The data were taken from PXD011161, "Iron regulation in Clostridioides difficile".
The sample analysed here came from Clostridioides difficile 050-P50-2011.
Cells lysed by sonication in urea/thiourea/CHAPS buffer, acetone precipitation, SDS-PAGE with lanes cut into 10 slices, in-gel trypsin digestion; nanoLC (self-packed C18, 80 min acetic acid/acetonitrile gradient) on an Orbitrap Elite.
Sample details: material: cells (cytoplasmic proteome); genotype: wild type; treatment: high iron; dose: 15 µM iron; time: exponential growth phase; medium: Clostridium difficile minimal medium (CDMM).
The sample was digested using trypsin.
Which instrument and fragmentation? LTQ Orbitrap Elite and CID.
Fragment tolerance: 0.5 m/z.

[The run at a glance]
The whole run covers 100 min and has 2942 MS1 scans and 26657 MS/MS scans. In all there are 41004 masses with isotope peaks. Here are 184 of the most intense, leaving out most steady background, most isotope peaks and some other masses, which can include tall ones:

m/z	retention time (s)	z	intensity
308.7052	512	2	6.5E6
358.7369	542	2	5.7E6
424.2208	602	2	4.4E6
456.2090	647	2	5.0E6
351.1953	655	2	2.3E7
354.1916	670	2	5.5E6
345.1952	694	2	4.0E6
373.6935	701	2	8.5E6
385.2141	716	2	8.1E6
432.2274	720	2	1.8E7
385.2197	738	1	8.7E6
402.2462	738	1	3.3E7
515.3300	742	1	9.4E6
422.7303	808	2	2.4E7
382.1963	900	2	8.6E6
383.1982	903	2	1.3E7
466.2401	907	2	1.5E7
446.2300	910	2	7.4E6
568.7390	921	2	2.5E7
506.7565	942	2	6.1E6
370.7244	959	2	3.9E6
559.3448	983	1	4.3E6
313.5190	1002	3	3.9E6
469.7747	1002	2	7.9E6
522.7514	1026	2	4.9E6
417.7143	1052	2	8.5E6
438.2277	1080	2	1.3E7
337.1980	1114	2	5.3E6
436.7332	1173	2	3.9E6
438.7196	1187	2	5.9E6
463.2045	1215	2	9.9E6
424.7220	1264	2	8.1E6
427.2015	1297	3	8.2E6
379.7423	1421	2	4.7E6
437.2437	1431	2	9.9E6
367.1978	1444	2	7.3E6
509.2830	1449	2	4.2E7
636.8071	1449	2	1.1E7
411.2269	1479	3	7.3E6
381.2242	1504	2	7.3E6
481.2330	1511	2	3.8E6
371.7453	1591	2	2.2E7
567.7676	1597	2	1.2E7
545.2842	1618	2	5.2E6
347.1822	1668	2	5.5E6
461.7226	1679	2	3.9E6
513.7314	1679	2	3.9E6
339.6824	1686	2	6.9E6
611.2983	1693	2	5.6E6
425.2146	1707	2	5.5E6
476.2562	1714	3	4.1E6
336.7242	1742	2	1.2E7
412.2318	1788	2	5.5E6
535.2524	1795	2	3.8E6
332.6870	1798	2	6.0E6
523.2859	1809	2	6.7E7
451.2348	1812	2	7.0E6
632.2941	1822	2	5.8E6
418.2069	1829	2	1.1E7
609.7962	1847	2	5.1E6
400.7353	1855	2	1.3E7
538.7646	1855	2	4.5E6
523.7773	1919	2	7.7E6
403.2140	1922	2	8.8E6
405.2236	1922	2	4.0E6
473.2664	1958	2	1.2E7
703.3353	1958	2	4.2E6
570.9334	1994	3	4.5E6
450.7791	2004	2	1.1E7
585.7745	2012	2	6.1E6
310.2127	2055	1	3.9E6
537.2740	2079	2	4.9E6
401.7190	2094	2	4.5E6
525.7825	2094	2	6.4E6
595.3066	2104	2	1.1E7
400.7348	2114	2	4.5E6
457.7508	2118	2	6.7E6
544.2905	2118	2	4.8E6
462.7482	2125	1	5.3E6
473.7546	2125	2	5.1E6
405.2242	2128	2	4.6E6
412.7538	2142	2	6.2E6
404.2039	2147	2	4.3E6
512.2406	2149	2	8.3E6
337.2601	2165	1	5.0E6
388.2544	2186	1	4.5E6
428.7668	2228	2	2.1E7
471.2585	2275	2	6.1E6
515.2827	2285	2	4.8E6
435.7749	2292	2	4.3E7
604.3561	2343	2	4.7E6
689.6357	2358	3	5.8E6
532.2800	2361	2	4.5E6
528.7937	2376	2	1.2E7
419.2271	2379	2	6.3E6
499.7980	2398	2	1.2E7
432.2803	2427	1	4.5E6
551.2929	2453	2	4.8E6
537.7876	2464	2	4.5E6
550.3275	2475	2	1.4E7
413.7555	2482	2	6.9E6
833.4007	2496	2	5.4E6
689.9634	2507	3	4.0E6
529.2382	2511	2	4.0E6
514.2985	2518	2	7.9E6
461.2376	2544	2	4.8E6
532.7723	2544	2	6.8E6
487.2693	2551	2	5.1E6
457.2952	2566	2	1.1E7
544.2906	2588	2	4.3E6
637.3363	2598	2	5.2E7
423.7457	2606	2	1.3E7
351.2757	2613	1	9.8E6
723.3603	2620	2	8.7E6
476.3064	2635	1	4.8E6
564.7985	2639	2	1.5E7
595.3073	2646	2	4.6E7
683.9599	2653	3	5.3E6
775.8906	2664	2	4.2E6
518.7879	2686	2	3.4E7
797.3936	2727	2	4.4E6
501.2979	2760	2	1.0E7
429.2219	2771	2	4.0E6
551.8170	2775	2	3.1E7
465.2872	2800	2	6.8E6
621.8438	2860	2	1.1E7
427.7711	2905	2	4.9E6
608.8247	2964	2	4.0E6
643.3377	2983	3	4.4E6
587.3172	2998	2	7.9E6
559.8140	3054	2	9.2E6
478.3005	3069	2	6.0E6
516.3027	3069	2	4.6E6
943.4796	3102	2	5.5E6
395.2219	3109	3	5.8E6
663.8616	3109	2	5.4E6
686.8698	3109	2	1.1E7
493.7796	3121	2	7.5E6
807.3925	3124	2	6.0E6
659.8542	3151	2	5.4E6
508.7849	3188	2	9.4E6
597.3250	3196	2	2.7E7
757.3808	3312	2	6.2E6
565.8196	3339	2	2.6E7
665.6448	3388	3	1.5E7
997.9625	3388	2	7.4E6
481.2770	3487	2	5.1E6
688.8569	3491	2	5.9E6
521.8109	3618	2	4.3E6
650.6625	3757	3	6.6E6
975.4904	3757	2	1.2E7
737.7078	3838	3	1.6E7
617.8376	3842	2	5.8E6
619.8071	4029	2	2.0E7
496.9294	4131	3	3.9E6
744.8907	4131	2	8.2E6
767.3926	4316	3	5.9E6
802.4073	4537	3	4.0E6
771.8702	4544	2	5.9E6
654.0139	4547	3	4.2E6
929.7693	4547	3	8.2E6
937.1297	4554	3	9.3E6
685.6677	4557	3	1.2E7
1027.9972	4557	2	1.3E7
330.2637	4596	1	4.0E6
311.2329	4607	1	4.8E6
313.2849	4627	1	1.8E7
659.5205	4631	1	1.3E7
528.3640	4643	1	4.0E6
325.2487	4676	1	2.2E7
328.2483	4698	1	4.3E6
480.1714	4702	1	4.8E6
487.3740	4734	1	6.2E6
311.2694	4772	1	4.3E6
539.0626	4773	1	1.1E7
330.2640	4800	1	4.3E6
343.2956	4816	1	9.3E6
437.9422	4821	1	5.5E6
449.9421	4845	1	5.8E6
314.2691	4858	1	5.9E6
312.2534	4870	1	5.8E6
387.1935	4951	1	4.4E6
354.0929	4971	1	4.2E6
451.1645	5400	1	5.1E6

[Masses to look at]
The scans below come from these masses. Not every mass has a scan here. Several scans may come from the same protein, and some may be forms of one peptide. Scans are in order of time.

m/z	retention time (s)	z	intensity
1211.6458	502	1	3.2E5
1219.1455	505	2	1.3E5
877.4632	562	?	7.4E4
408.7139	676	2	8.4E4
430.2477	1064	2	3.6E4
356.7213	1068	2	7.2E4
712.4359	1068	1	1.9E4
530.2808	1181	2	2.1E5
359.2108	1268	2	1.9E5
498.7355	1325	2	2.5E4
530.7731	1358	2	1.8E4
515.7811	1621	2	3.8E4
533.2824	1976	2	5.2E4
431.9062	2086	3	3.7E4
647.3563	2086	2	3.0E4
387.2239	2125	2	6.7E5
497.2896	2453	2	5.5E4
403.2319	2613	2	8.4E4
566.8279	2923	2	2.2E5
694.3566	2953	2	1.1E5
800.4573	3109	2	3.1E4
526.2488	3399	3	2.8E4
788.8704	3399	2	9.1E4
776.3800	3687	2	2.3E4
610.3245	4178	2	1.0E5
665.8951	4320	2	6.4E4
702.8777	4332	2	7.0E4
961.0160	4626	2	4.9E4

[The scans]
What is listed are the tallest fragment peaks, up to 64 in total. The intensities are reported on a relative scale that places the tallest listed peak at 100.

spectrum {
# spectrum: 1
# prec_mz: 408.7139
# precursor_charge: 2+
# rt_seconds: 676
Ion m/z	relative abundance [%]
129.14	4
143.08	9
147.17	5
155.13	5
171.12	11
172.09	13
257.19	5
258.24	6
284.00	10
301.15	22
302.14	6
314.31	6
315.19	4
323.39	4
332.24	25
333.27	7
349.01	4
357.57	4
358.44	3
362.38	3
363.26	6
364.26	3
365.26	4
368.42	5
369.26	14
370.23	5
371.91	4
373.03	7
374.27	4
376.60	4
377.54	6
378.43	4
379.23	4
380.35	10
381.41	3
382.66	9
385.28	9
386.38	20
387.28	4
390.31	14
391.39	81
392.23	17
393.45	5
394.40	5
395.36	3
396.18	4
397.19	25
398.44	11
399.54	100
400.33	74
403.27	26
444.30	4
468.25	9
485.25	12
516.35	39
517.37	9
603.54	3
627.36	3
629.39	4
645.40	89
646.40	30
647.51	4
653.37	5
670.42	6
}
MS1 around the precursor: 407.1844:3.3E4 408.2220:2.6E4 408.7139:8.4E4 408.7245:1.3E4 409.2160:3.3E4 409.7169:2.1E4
Peptide matches:
1. GNEIAGQK	99%
Source protein: YhgE/Pip domain-containing protein (KRQ00_002799, A0A9P3YSC2)
Assignments:
147.17	y1
332.24	y3
403.27	y4
516.35	y5
645.40	y6
380.35	y7++
172.09	b2
301.15	b3
485.25	b5
670.42	b7
129.14	y1-H2O
257.19	y2-H2O
385.28	y4-H2O
627.36	y6-H2O
155.13	b2-NH3
396.18	b4-H2O
397.19	b4-NH3
468.25	b5-NH3
653.37	b7-NH3
399.54	prec-H2O++
517.37	y5 13C
646.40	y6 13C

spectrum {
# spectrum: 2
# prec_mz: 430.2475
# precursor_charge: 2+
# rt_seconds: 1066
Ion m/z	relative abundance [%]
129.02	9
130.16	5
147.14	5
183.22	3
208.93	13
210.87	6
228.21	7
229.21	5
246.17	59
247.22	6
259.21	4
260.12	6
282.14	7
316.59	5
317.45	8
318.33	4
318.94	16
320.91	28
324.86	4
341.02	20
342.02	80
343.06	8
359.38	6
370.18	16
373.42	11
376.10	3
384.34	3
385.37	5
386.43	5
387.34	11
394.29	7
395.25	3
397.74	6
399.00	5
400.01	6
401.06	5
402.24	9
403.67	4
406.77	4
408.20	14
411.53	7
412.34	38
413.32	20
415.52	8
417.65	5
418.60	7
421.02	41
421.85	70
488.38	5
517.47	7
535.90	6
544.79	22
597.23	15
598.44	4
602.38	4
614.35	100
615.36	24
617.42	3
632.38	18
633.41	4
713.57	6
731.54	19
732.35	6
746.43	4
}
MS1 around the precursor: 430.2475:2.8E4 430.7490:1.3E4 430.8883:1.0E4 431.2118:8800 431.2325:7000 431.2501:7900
Peptide matches:
1. KVDGVDVK	98%
Source protein: Flavodoxin (fldA, A0A9X8EQD9)
Assignments:
147.14	y1
246.17	y2
632.38	y6
731.54	y7
614.35	b6
597.23	b6-NH3
421.02	prec-H2O++
633.41	y6 13C
732.35	y7 13C

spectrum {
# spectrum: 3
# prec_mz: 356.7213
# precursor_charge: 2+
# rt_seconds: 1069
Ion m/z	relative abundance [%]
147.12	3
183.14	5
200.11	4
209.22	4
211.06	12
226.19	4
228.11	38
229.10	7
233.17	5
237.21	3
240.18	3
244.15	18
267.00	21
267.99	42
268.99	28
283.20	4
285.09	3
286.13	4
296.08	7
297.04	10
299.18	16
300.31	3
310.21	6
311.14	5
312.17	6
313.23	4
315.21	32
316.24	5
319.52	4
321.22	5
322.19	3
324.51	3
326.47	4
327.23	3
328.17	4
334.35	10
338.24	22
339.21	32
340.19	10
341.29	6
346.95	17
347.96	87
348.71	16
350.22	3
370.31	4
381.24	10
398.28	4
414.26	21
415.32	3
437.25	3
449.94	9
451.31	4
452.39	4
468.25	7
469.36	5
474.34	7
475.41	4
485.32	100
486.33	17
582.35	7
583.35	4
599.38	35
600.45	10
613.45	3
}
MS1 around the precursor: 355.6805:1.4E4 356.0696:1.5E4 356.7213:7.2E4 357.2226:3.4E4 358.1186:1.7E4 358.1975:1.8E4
Peptide matches:
1. INAVAPK	99%
Source protein: YhgE/Pip domain-containing protein (KRQ00_002799, A0A9P3YSC2)
Assignments:
147.12	y1
244.15	y2
315.21	y3
414.26	y4
485.32	y5
599.38	y6
228.11	b2
299.18	b3
398.28	b4
226.19	y2-H2O
468.25	y5-NH3
582.35	y6-NH3
211.06	b2-NH3
381.24	b4-NH3
451.31	b5-H2O
200.11	a2
347.96	prec-H2O++
415.32	y4 13C
486.33	y5 13C
600.45	y6 13C

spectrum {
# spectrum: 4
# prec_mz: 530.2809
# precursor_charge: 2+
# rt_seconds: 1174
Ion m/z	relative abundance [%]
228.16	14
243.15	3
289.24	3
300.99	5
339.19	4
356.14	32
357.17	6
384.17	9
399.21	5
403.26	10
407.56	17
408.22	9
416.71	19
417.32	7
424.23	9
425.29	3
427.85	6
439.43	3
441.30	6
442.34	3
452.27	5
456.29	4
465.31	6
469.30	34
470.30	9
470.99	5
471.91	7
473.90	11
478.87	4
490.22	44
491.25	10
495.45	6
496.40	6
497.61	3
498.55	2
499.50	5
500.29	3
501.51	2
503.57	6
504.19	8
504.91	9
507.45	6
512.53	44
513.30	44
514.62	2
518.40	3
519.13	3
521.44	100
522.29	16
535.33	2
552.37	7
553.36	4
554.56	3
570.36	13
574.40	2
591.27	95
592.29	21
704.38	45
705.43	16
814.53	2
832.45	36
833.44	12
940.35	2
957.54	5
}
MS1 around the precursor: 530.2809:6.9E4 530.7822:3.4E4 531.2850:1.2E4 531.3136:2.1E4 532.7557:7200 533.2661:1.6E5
Peptide matches:
1. LNQLTSNNR	99%
Source protein: YhgE/Pip domain-containing protein (KRQ00_002799, A0A9P3YSC2)
Assignments:
289.24	y2
403.26	y3
490.22	y4
591.27	y5
704.38	y6
832.45	y7
416.71	y7++
473.90	y8++
228.16	b2
356.14	b3
469.30	b4
570.36	b5
814.53	y7-H2O
339.19	b3-NH3
452.27	b4-NH3
552.37	b5-H2O
441.30	a4
521.44	prec-H2O++
357.17	b3 13C
470.30	b4 13C
491.25	y4 13C
592.29	y5 13C
705.43	y6 13C
833.44	y7 13C

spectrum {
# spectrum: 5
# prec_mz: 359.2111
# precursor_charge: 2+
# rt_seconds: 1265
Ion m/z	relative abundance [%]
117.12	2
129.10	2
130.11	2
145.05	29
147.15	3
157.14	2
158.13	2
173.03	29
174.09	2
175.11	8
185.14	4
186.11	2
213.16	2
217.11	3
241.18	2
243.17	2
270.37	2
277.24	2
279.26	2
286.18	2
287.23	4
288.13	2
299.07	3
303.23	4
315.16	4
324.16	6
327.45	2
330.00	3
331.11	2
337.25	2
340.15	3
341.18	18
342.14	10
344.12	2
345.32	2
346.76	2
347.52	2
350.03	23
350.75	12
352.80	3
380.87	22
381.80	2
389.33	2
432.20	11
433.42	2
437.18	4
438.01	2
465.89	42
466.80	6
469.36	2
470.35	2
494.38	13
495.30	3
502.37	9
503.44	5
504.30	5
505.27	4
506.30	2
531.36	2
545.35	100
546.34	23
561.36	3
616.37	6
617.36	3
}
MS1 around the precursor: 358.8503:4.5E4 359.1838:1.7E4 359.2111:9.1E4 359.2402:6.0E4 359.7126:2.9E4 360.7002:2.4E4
Peptide matches:
1. TALEGVK	70%
Source protein: YhgE/Pip domain-containing protein (KRQ00_002799, A0A9P3YSC2), if the peptide is right
Assignments:
147.15	y1
303.23	y3
432.20	y4
545.35	y5
616.37	y6
173.03	b2
145.05	a2
350.03	prec-H2O++
546.34	y5 13C
617.36	y6 13C

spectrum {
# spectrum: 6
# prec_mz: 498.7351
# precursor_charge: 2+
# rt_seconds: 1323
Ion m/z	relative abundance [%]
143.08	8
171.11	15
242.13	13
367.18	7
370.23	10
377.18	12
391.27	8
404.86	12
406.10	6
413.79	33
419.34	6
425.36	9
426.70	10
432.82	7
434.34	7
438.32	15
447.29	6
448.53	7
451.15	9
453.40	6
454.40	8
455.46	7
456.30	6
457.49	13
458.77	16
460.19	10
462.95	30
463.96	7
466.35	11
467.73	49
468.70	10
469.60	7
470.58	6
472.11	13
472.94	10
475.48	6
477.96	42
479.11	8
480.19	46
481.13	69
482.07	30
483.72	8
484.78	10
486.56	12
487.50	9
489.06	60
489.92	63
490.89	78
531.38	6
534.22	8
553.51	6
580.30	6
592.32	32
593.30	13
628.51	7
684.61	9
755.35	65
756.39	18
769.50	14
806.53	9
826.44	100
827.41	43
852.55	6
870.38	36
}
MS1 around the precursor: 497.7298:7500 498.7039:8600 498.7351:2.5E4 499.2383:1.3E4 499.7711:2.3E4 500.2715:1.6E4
Peptide matches:
1. GIAYENDSK	98%
Source protein: Phosphohexomutase (algC, A0AB74R620)
Assignments:
592.32	y5
755.35	y6
826.44	y7
413.79	y7++
171.11	b2
242.13	b3
534.22	b5
404.86	y7-H2O++
143.08	a2
489.92	prec-H2O++
593.30	y5 13C
756.39	y6 13C
827.41	y7 13C

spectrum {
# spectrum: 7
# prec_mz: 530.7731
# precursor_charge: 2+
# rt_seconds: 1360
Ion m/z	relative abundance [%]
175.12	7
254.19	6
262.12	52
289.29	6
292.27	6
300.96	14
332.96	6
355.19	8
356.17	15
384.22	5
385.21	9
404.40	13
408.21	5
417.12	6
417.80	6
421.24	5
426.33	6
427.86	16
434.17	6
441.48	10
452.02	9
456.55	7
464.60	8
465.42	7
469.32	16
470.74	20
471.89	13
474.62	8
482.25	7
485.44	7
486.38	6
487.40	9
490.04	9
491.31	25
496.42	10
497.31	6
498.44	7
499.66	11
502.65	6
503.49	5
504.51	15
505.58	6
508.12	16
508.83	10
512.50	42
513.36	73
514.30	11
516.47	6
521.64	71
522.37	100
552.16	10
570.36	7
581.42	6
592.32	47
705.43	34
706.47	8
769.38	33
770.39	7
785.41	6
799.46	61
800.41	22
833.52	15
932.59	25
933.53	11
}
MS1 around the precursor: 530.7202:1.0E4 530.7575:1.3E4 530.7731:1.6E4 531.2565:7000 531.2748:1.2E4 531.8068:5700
Relative to scan 4, the neutral mass is about 0.98 Da heavier. Recurring here: scan 4's b3, b4, b5 and y2.
Peptide matches:
1. LNQLTSN(+0.98)NR	55%
2. LNQLTSNN(+0.98)R	45%
These differ only in where the modification sits.
Source protein: YhgE/Pip domain-containing protein (KRQ00_002799, A0A9P3YSC2)
Assignments under the best match:
175.12	y1
289.29	y2
404.40	y3
491.31	y4
592.32	y5
705.43	y6
833.52	y7
356.17	b3
469.32	b4
570.36	b5
521.64	prec-H2O++
706.47	y6 13C

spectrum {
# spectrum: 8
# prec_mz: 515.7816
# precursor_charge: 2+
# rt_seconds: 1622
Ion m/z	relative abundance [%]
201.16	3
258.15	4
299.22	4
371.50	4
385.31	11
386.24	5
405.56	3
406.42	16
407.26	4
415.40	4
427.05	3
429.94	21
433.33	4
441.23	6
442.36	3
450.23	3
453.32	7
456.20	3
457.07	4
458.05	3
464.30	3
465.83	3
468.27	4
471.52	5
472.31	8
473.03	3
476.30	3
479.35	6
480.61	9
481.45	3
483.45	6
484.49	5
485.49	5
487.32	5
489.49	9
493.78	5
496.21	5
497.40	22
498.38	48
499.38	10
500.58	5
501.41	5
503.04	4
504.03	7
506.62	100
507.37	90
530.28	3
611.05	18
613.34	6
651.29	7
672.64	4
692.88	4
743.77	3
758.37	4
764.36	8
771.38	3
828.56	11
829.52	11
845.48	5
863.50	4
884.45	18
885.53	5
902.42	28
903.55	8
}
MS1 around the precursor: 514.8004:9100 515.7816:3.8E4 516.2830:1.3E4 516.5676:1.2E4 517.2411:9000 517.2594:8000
Peptide matches:
1. KGTYYASLK	95%
Source protein: YhgE/Pip domain-containing protein (KRQ00_002799, A0A9P3YSC2)
Assignments:
845.48	y7
902.42	y8
450.23	b4
613.34	b5
771.38	b7
884.45	b8
828.56	y7-NH3
506.62	prec-H2O++
903.55	y8 13C

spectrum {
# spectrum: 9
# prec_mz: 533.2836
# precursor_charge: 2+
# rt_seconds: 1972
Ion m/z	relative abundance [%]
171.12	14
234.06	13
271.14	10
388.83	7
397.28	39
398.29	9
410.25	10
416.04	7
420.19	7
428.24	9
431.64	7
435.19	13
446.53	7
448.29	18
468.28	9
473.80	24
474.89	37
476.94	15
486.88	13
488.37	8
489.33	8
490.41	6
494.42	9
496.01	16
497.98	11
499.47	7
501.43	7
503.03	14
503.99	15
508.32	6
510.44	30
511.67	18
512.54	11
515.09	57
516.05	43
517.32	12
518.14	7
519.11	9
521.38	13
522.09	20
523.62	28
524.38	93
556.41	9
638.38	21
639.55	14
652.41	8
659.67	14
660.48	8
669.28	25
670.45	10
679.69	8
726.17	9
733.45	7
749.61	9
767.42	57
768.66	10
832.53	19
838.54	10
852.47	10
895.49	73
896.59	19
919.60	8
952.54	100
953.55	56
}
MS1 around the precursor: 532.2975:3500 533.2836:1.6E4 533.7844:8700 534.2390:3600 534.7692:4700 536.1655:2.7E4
Peptide matches:
1. IGGAEQIYSK	99%
Source protein: Phosphohexomutase (algC, A0AB74R620)
Assignments:
234.06	y2
397.28	y3
510.44	y4
638.38	y5
767.42	y6
838.54	y7
895.49	y8
448.29	y8++
952.54	y9
476.94	y9++
171.12	b2
428.24	b5
556.41	b6
669.28	b7
832.53	b8
919.60	b9
410.25	b5-H2O
652.41	b7-NH3
271.14	a4
524.38	prec-H2O++
398.29	y3 13C
670.45	b7 13C
896.59	y8 13C
953.55	y9 13C

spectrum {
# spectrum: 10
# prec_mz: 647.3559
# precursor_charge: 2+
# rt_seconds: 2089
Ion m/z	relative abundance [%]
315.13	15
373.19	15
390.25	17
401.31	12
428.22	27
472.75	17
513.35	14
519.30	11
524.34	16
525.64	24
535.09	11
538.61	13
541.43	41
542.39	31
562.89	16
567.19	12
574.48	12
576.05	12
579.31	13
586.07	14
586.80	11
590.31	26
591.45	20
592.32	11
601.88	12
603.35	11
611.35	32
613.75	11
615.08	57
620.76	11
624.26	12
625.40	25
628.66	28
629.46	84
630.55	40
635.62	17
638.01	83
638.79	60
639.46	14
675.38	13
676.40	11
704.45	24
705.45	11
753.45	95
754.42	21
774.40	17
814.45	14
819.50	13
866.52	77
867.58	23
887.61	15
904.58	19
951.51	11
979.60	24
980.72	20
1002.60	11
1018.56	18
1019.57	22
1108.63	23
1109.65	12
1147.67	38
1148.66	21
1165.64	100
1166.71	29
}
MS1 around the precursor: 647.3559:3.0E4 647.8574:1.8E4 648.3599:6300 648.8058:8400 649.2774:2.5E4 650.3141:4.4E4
Peptide matches:
1. KGEIIYTVNEK	99%
Source protein: YhgE/Pip domain-containing protein (KRQ00_002799, A0A9P3YSC2)
Assignments:
390.25	y3
590.31	y5
753.45	y6
866.52	y7
979.60	y8
1108.63	y9
1165.64	y10
315.13	b3
428.22	b4
541.43	b5
704.45	b6
904.58	b8
1018.56	b9
1147.67	b10
373.19	y3-NH3
524.34	b5-NH3
887.61	b8-NH3
574.48	b10++ or y10-H2O++
638.01	prec-H2O++
705.45	b6 13C
754.42	y6 13C
867.58	y7 13C
1109.65	y9 13C
1166.71	y10 13C

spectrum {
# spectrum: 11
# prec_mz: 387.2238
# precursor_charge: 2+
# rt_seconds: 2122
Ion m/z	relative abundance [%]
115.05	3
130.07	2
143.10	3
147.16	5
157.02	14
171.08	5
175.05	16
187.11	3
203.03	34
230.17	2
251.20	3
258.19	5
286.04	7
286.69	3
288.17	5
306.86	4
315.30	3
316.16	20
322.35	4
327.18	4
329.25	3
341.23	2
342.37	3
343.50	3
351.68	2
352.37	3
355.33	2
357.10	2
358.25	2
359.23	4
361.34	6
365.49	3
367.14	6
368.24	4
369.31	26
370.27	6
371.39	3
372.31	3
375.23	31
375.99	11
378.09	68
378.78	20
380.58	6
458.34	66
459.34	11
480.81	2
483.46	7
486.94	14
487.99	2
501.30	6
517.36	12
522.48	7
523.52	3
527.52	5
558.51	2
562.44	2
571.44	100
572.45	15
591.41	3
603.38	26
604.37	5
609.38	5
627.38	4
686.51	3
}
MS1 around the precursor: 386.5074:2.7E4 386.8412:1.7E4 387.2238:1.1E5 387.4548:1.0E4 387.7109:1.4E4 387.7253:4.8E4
Peptide matches:
1. SDLPTIK	95%
Source protein: YhgE/Pip domain-containing protein (KRQ00_002799, A0A9P3YSC2)
Assignments:
147.16	y1
361.34	y3
458.34	y4
571.44	y5
686.51	y6
203.03	b2
316.16	b3
627.38	b6
609.38	b6-H2O
175.05	a2
288.17	a3
378.09	prec-H2O++
459.34	y4 13C
572.45	y5 13C

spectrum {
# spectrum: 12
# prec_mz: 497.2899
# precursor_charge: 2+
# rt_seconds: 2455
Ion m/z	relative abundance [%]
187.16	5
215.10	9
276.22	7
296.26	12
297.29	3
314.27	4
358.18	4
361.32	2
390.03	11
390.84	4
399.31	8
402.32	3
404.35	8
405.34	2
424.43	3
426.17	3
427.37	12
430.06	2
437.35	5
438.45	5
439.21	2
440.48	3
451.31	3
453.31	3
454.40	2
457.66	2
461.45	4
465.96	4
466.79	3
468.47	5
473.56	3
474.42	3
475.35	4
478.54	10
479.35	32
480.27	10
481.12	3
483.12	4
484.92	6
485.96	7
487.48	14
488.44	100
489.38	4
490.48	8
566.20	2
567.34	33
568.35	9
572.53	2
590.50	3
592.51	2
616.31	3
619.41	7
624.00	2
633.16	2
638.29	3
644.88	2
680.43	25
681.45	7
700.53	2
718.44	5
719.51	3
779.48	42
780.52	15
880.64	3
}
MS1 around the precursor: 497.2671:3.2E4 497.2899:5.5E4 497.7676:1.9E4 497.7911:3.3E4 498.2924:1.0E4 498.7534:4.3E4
Peptide matches:
1. ITVLYQTR	99%
Source protein: Flavodoxin (fldA, A0A9X8EQD9)
Assignments:
276.22	y2
404.35	y3
567.34	y4
680.43	y5
779.48	y6
215.10	b2
314.27	b3
427.37	b4
590.50	b5
718.44	b6
296.26	b3-H2O
700.53	b6-H2O
187.16	a2
399.31	a4
488.44	prec-H2O++
405.34	y3 13C
568.35	y4 13C
681.45	y5 13C
719.51	b6 13C
780.52	y6 13C

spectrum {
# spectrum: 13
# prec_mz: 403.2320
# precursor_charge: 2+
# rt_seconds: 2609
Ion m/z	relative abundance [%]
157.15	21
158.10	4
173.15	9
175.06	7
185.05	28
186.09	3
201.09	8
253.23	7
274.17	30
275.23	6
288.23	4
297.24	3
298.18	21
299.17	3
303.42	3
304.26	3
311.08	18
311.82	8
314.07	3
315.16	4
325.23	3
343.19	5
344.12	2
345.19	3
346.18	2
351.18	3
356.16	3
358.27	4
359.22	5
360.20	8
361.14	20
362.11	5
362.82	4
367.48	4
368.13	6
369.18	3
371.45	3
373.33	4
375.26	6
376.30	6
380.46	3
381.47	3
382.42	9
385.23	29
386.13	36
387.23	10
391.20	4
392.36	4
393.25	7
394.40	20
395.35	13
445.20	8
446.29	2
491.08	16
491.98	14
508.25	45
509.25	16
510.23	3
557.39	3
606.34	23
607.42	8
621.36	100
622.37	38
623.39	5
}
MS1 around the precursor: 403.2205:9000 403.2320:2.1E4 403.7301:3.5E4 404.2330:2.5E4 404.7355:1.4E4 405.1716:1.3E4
Peptide matches:
1. AIIFGER	99%
Source protein: Flavodoxin (fldA, A0A9X8EQD9)
Assignments:
175.06	y1
361.14	y3
508.25	y4
621.36	y5
311.08	y5++
185.05	b2
298.18	b3
445.20	b4
343.19	y3-H2O
157.15	a2
394.40	prec-H2O++
362.11	y3 13C
446.29	b4 13C
509.25	y4 13C
622.37	y5 13C

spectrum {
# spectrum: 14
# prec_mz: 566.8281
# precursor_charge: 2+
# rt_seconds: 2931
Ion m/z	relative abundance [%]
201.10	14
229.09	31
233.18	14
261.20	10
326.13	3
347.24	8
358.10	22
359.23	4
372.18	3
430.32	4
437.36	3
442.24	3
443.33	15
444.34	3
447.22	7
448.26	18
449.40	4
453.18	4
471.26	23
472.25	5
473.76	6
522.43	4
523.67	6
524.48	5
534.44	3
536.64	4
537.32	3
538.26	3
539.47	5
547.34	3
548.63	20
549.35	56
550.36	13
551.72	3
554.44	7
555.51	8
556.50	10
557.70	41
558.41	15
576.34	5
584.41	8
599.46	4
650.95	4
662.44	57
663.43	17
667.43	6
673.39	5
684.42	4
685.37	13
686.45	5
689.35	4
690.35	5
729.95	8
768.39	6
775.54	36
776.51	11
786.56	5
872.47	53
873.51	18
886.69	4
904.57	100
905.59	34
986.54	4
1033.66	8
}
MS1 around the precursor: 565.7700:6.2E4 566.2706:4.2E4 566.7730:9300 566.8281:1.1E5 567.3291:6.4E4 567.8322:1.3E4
Peptide matches:
1. VEEILTTSLK	99%
Source protein: YhgE/Pip domain-containing protein (KRQ00_002799, A0A9P3YSC2)
Assignments:
347.24	y3
448.26	y4
549.35	y5
662.44	y6
775.54	y7
904.57	y8
1033.66	y9
229.09	b2
358.10	b3
471.26	b4
584.41	b5
685.37	b6
786.56	b7
873.51	b8
986.54	b9
430.32	y4-H2O
453.18	b4-H2O
667.43	b6-H2O
768.39	b7-H2O
201.10	a2
443.33	a4
557.70	prec-H2O++
359.23	b3 13C
449.40	y4 13C
472.25	b4 13C
550.36	y5 13C
663.43	y6 13C
686.45	b6 13C
776.51	y7 13C
905.59	y8 13C

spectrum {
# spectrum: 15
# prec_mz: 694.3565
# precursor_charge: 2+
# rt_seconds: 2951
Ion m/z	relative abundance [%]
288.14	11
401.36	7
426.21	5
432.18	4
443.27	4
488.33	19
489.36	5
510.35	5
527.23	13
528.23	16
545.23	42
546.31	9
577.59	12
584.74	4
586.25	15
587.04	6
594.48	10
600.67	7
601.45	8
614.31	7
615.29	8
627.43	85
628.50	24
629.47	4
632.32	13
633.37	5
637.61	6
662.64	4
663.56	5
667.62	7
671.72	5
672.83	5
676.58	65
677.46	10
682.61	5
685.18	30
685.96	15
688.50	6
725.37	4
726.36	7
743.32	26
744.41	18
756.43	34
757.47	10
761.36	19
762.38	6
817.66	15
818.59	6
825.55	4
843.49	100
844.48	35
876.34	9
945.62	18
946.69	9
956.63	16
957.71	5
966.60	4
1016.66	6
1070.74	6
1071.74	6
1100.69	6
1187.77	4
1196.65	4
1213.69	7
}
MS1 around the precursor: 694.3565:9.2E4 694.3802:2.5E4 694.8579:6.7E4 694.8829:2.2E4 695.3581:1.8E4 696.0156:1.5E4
Peptide matches:
1. DTTNLSEPEIIR	99%
Source protein: Cobalamin biosynthesis protein CobD (cbiB, A0AB74QG69)
Assignments:
288.14	y2
401.36	y3
627.43	y5
756.43	y6
843.49	y7
956.63	y8
1070.74	y9
586.25	y10++
432.18	b4
545.23	b5
632.32	b6
761.36	b7
1213.69	b11
825.55	y7-H2O
577.59	y10-H2O++
527.23	b5-H2O
528.23	b5-NH3
614.31	b6-H2O
615.29	b6-NH3
743.32	b7-H2O
1196.65	b11-NH3
685.18	prec-H2O++
546.31	b5 13C
628.50	y5 13C
633.37	b6 13C
757.47	y6 13C
762.38	b7 13C
844.48	y7 13C
957.71	y8 13C

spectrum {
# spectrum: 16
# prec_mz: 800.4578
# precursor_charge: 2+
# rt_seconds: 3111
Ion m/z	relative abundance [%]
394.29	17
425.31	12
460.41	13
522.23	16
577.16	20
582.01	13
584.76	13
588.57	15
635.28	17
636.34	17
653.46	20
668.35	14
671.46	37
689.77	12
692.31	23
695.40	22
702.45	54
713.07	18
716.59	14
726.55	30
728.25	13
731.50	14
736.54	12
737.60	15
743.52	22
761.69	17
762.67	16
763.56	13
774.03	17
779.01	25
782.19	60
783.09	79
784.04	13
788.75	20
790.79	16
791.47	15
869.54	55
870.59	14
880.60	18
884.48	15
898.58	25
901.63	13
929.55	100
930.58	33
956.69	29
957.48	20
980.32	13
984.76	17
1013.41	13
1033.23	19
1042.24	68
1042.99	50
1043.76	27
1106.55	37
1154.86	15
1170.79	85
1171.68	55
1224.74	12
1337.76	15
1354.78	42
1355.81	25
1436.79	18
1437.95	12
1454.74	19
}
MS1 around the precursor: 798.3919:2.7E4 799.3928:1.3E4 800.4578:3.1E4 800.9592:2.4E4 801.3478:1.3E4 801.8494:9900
Peptide matches:
1. GASTIQLQVNQTIVK	99%
Source protein: YhgE/Pip domain-containing protein (KRQ00_002799, A0A9P3YSC2)
Assignments:
460.41	y4
588.57	y5
702.45	y6
929.55	y8
1170.79	y10
736.54	y13++
671.46	b7
898.58	b9
1354.78	b13
653.46	b7-H2O
880.60	b9-H2O
1224.74	b12-NH3
1337.76	b13-NH3
1436.79	b14-NH3
791.47	prec-H2O++
930.58	y8 13C
1171.68	y10 13C
1355.81	b13 13C
1437.95	b14-NH3 13C

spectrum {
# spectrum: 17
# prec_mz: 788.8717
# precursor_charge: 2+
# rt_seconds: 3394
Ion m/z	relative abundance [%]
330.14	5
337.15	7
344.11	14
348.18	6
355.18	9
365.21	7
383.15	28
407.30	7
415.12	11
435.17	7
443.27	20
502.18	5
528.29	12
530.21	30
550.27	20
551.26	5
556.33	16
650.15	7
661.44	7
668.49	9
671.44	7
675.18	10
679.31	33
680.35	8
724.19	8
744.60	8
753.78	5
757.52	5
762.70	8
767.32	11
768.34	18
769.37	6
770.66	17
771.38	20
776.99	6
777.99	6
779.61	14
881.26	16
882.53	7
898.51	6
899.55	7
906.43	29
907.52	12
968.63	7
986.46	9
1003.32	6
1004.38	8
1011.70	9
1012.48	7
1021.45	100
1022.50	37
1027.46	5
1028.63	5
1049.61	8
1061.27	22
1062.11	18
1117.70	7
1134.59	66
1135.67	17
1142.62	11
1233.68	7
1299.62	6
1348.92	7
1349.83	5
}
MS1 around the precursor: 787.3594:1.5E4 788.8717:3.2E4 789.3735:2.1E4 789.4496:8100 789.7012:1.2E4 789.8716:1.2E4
Peptide matches:
1. LDDVIDNLEDSSNK	99%
Source protein: YhgE/Pip domain-containing protein (KRQ00_002799, A0A9P3YSC2)
Assignments:
348.18	y3
435.17	y4
550.27	y5
679.31	y6
906.43	y8
1021.45	y9
1134.59	y10
1233.68	y11
675.18	y12++
344.11	b3
443.27	b4
556.33	b5
671.44	b6
898.51	b8
1027.46	b9
1142.62	b10
330.14	y3-H2O
1004.38	y9-NH3
767.32	b7-H2O
768.34	b7-NH3
1299.62	b12-NH3
528.29	a5
551.26	y5 13C
680.35	y6 13C
769.37	b7-NH3 13C
907.52	y8 13C
1022.50	y9 13C
1135.67	y10 13C

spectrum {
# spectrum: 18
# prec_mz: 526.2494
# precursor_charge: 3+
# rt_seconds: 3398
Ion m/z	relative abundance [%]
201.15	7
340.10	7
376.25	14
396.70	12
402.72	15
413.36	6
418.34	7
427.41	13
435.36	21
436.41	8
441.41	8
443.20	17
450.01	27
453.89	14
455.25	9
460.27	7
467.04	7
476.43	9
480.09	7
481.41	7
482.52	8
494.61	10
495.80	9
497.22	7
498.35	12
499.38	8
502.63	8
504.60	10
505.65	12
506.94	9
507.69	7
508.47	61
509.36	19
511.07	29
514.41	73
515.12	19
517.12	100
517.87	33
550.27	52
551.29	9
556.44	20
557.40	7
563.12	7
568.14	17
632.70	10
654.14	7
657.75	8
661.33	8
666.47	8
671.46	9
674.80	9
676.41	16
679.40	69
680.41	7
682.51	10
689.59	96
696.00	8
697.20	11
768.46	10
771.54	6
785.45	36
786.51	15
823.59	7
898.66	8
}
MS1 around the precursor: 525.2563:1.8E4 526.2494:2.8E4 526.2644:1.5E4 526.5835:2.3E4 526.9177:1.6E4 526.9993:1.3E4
The same neutral mass as scan 17, in a different charge state and at about the same time. Shared peaks include scan 17's b4, b5, b6, b8, y4, y5, y6 and y12++.
Peptide matches:
1. LDDVIDNLEDSSNK	99%
Source protein: YhgE/Pip domain-containing protein (KRQ00_002799, A0A9P3YSC2)
Assignments:
435.36	y4
550.27	y5
679.40	y6
396.70	y7++
453.89	y8++
568.14	y10++
674.80	y12++
443.20	b4
556.44	b5
671.46	b6
785.45	b7
898.66	b8
450.01	b8++
514.41	b9++
418.34	y4-NH3
661.33	y6-H2O
201.15	a2
436.41	y4 13C
551.29	y5 13C
557.40	b5 13C
680.41	y6 13C
786.51	b7 13C

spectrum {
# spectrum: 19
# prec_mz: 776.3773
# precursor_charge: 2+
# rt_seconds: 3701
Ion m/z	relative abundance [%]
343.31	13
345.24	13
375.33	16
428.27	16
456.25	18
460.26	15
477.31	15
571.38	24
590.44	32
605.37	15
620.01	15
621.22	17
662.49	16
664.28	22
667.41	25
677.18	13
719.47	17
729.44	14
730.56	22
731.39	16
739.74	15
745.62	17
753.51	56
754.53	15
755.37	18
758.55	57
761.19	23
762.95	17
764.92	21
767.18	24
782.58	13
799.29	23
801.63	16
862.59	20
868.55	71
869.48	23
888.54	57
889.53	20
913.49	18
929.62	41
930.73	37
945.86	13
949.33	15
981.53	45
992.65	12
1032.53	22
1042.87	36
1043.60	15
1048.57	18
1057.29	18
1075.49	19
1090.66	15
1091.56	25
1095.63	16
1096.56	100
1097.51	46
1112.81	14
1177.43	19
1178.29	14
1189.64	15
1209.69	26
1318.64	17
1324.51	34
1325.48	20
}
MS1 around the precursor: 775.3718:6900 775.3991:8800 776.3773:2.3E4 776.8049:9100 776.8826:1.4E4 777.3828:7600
Peptide matches:
1. LDNIDLDYLNESK	99%
Source protein: Flavodoxin (fldA, A0A9X8EQD9)
Assignments:
477.31	y4
590.44	y5
753.51	y6
868.55	y7
981.53	y8
1096.56	y9
1209.69	y10
605.37	y10++
662.49	y11++
343.31	b3
456.25	b4
571.38	b5
1075.49	b9
1189.64	b10
1318.64	b11
345.24	y3-H2O
460.26	y4-NH3
667.41	b6-NH3
428.27	a4
754.53	y6 13C
869.48	y7 13C
1097.51	y9 13C

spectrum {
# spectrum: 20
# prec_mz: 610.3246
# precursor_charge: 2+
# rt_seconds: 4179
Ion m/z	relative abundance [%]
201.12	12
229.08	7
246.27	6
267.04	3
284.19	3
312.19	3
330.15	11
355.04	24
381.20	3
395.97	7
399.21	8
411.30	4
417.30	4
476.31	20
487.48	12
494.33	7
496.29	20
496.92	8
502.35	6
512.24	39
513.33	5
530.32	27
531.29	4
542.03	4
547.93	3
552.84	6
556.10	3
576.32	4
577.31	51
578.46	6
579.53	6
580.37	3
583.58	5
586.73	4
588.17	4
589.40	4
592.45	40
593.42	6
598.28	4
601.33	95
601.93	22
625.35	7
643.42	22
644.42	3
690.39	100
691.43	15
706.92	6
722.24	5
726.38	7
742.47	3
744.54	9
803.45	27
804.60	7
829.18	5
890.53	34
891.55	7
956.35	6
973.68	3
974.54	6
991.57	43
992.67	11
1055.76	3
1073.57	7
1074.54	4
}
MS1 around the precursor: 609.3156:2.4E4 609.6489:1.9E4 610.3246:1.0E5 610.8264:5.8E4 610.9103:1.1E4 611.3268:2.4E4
Peptide matches:
1. DLTSLITDDVK	99%
Source protein: YhgE/Pip domain-containing protein (KRQ00_002799, A0A9P3YSC2)
Assignments:
246.27	y2
476.31	y4
577.31	y5
690.39	y6
803.45	y7
890.53	y8
991.57	y9
496.29	y9++
552.84	y10++
229.08	b2
330.15	b3
417.30	b4
530.32	b5
643.42	b6
744.54	b7
1073.57	b10
487.48	y9-H2O++
312.19	b3-H2O
399.21	b4-H2O
512.24	b5-H2O
625.35	b6-H2O
726.38	b7-H2O
201.12	a2
502.35	a5
601.33	prec-H2O++
513.33	b5-H2O 13C
531.29	b5 13C
578.46	y5 13C
644.42	b6 13C
691.43	y6 13C
804.60	y7 13C
891.55	y8 13C
992.67	y9 13C
1074.54	b10 13C

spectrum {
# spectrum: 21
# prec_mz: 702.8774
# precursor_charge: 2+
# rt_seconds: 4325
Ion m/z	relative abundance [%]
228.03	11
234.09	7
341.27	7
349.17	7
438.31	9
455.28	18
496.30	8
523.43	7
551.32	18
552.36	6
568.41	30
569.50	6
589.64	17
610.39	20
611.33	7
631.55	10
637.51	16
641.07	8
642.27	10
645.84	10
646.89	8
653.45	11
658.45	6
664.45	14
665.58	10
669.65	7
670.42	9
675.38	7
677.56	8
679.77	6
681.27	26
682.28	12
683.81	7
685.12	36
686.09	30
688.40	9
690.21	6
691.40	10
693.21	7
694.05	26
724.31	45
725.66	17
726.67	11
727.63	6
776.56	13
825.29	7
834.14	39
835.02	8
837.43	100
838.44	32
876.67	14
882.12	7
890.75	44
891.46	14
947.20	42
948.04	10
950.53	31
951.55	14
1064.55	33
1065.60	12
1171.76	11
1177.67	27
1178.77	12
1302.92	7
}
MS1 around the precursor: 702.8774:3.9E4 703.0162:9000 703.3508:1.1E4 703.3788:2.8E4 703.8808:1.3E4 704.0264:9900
Peptide matches:
1. INLNILNNFDSK	99%
Source protein: YhgE/Pip domain-containing protein (KRQ00_002799, A0A9P3YSC2)
Assignments:
234.09	y2
349.17	y3
496.30	y4
610.39	y5
724.31	y6
837.43	y7
950.53	y8
1064.55	y9
1177.67	y10
228.03	b2
341.27	b3
455.28	b4
568.41	b5
1171.76	b10
637.51	y11-H2O++
438.31	b4-NH3
551.32	b5-NH3
664.45	b6-NH3
891.46	b8-H2O
653.45	a6
694.05	prec-H2O++
552.36	b5-NH3 13C
569.50	b5 13C
611.33	y5 13C
838.44	y7 13C
951.55	y8 13C
1065.60	y9 13C
1178.77	y10 13C

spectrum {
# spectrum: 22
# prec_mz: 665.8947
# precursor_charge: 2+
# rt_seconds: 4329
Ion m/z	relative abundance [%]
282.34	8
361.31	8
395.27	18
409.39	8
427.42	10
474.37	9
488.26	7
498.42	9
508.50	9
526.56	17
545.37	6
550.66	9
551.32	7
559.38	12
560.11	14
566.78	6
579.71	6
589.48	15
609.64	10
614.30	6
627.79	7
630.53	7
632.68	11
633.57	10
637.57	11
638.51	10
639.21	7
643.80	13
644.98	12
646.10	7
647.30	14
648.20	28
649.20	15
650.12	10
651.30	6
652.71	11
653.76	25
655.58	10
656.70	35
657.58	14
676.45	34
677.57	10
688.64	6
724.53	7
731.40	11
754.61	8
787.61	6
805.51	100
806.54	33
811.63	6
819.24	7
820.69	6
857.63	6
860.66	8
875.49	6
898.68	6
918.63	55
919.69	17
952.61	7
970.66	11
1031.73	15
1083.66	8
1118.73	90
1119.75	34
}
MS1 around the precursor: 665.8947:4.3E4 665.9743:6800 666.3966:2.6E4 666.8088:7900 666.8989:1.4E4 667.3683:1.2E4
Peptide matches:
1. LVSLLESDILTK	99%
Source protein: YhgE/Pip domain-containing protein (KRQ00_002799, A0A9P3YSC2)
Assignments:
361.31	y3
474.37	y4
589.48	y5
676.45	y6
805.51	y7
918.63	y8
1031.73	y9
1118.73	y10
560.11	y10++
609.64	y11++
526.56	b5
655.58	b6
857.63	b8
970.66	b9
1083.66	b10
787.61	y7-H2O
282.34	b3-H2O
395.27	b4-H2O
508.50	b5-H2O
637.57	b6-H2O
724.53	b7-H2O
952.61	b9-H2O
498.42	a5
656.70	prec-H2O++
677.57	y6 13C
806.54	y7 13C
919.69	y8 13C
1119.75	y10 13C

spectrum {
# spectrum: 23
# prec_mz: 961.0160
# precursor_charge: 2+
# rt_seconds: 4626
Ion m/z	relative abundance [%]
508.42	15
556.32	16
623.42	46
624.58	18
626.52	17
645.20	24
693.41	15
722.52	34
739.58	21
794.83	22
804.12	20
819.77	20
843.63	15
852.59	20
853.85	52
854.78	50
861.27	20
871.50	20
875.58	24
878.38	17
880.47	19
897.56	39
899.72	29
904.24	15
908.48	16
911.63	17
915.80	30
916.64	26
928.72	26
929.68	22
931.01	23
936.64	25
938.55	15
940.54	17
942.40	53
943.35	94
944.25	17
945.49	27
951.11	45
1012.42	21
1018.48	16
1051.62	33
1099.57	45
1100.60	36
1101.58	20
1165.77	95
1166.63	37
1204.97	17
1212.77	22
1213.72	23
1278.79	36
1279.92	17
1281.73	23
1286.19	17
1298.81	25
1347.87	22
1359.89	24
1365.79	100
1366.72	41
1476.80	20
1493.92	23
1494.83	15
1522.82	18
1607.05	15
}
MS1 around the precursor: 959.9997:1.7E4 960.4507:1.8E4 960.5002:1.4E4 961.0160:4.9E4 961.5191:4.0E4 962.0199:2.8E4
Peptide matches:
1. LSNLQSLNDTLVDFLTK	99%
Source protein: YhgE/Pip domain-containing protein (KRQ00_002799, A0A9P3YSC2)
Assignments:
508.42	y4
623.42	y5
722.52	y6
936.64	y8
1051.62	y9
1165.77	y10
1278.79	y11
1365.79	y12
1493.92	y13
1607.05	y14
804.12	y14++
861.27	y15++
556.32	b5
1298.81	b12
1476.80	y13-NH3
739.58	b7-NH3
852.59	b8-H2O
1281.73	b12-NH3
624.58	y5 13C
1166.63	y10 13C
1279.92	y11 13C
1366.72	y12 13C
1494.83	y13 13C

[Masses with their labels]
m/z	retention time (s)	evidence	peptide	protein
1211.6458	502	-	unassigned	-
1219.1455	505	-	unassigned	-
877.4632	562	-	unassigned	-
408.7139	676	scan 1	GNEIAGQK	YhgE/Pip domain-containing protein (A0A9P3YSC2)
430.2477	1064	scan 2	KVDGVDVK	fldA
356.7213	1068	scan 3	INAVAPK	YhgE/Pip domain-containing protein (A0A9P3YSC2)
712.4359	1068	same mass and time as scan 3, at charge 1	INAVAPK	YhgE/Pip domain-containing protein (A0A9P3YSC2)
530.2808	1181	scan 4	LNQLTSNNR	YhgE/Pip domain-containing protein (A0A9P3YSC2)
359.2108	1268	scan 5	TALEGVK (uncertain)	YhgE/Pip domain-containing protein (A0A9P3YSC2), if the peptide is right
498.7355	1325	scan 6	GIAYENDSK	algC
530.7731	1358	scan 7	LNQLTSN(+0.98)NR (site uncertain)	YhgE/Pip domain-containing protein (A0A9P3YSC2)
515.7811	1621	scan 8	KGTYYASLK	YhgE/Pip domain-containing protein (A0A9P3YSC2)
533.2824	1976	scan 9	IGGAEQIYSK	algC
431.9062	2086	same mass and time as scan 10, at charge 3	KGEIIYTVNEK	YhgE/Pip domain-containing protein (A0A9P3YSC2)
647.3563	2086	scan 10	KGEIIYTVNEK	YhgE/Pip domain-containing protein (A0A9P3YSC2)
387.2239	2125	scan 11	SDLPTIK	YhgE/Pip domain-containing protein (A0A9P3YSC2)
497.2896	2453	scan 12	ITVLYQTR	fldA
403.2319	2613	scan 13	AIIFGER	fldA
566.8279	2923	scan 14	VEEILTTSLK	YhgE/Pip domain-containing protein (A0A9P3YSC2)
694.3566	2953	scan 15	DTTNLSEPEIIR	cbiB
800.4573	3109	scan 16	GASTIQLQVNQTIVK	YhgE/Pip domain-containing protein (A0A9P3YSC2)
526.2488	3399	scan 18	LDDVIDNLEDSSNK	YhgE/Pip domain-containing protein (A0A9P3YSC2)
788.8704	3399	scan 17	LDDVIDNLEDSSNK	YhgE/Pip domain-containing protein (A0A9P3YSC2)
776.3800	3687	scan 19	LDNIDLDYLNESK	fldA
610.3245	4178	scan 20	DLTSLITDDVK	YhgE/Pip domain-containing protein (A0A9P3YSC2)
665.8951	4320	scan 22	LVSLLESDILTK	YhgE/Pip domain-containing protein (A0A9P3YSC2)
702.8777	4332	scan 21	INLNILNNFDSK	YhgE/Pip domain-containing protein (A0A9P3YSC2)
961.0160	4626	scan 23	LSNLQSLNDTLVDFLTK	YhgE/Pip domain-containing protein (A0A9P3YSC2)

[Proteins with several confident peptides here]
- Scans 1, 3, 4, 7, 8, 10, 11, 14, 16, 17, 18, 20, 21, 22 and 23: 13 peptides of YhgE/Pip domain-containing protein (KRQ00_002799, A0A9P3YSC2). These scans cover residues 90-97, 130-138, 146-174, 179-193, 257-263, 337-376, 415-426, 459-468 and 510-521 of its 742 residues. Scan 5 may belong here too.
- Scans 2, 12, 13 and 19: 4 peptides of Flavodoxin (fldA, A0A9X8EQD9). These scans cover residues 3-10, 27-34, 38-50 and 146-152 of its 162 residues.
- Scans 6 and 9: 2 peptides of Phosphohexomutase (algC, A0AB74R620). These scans cover residues 15-23 and 478-487 of its 500 residues.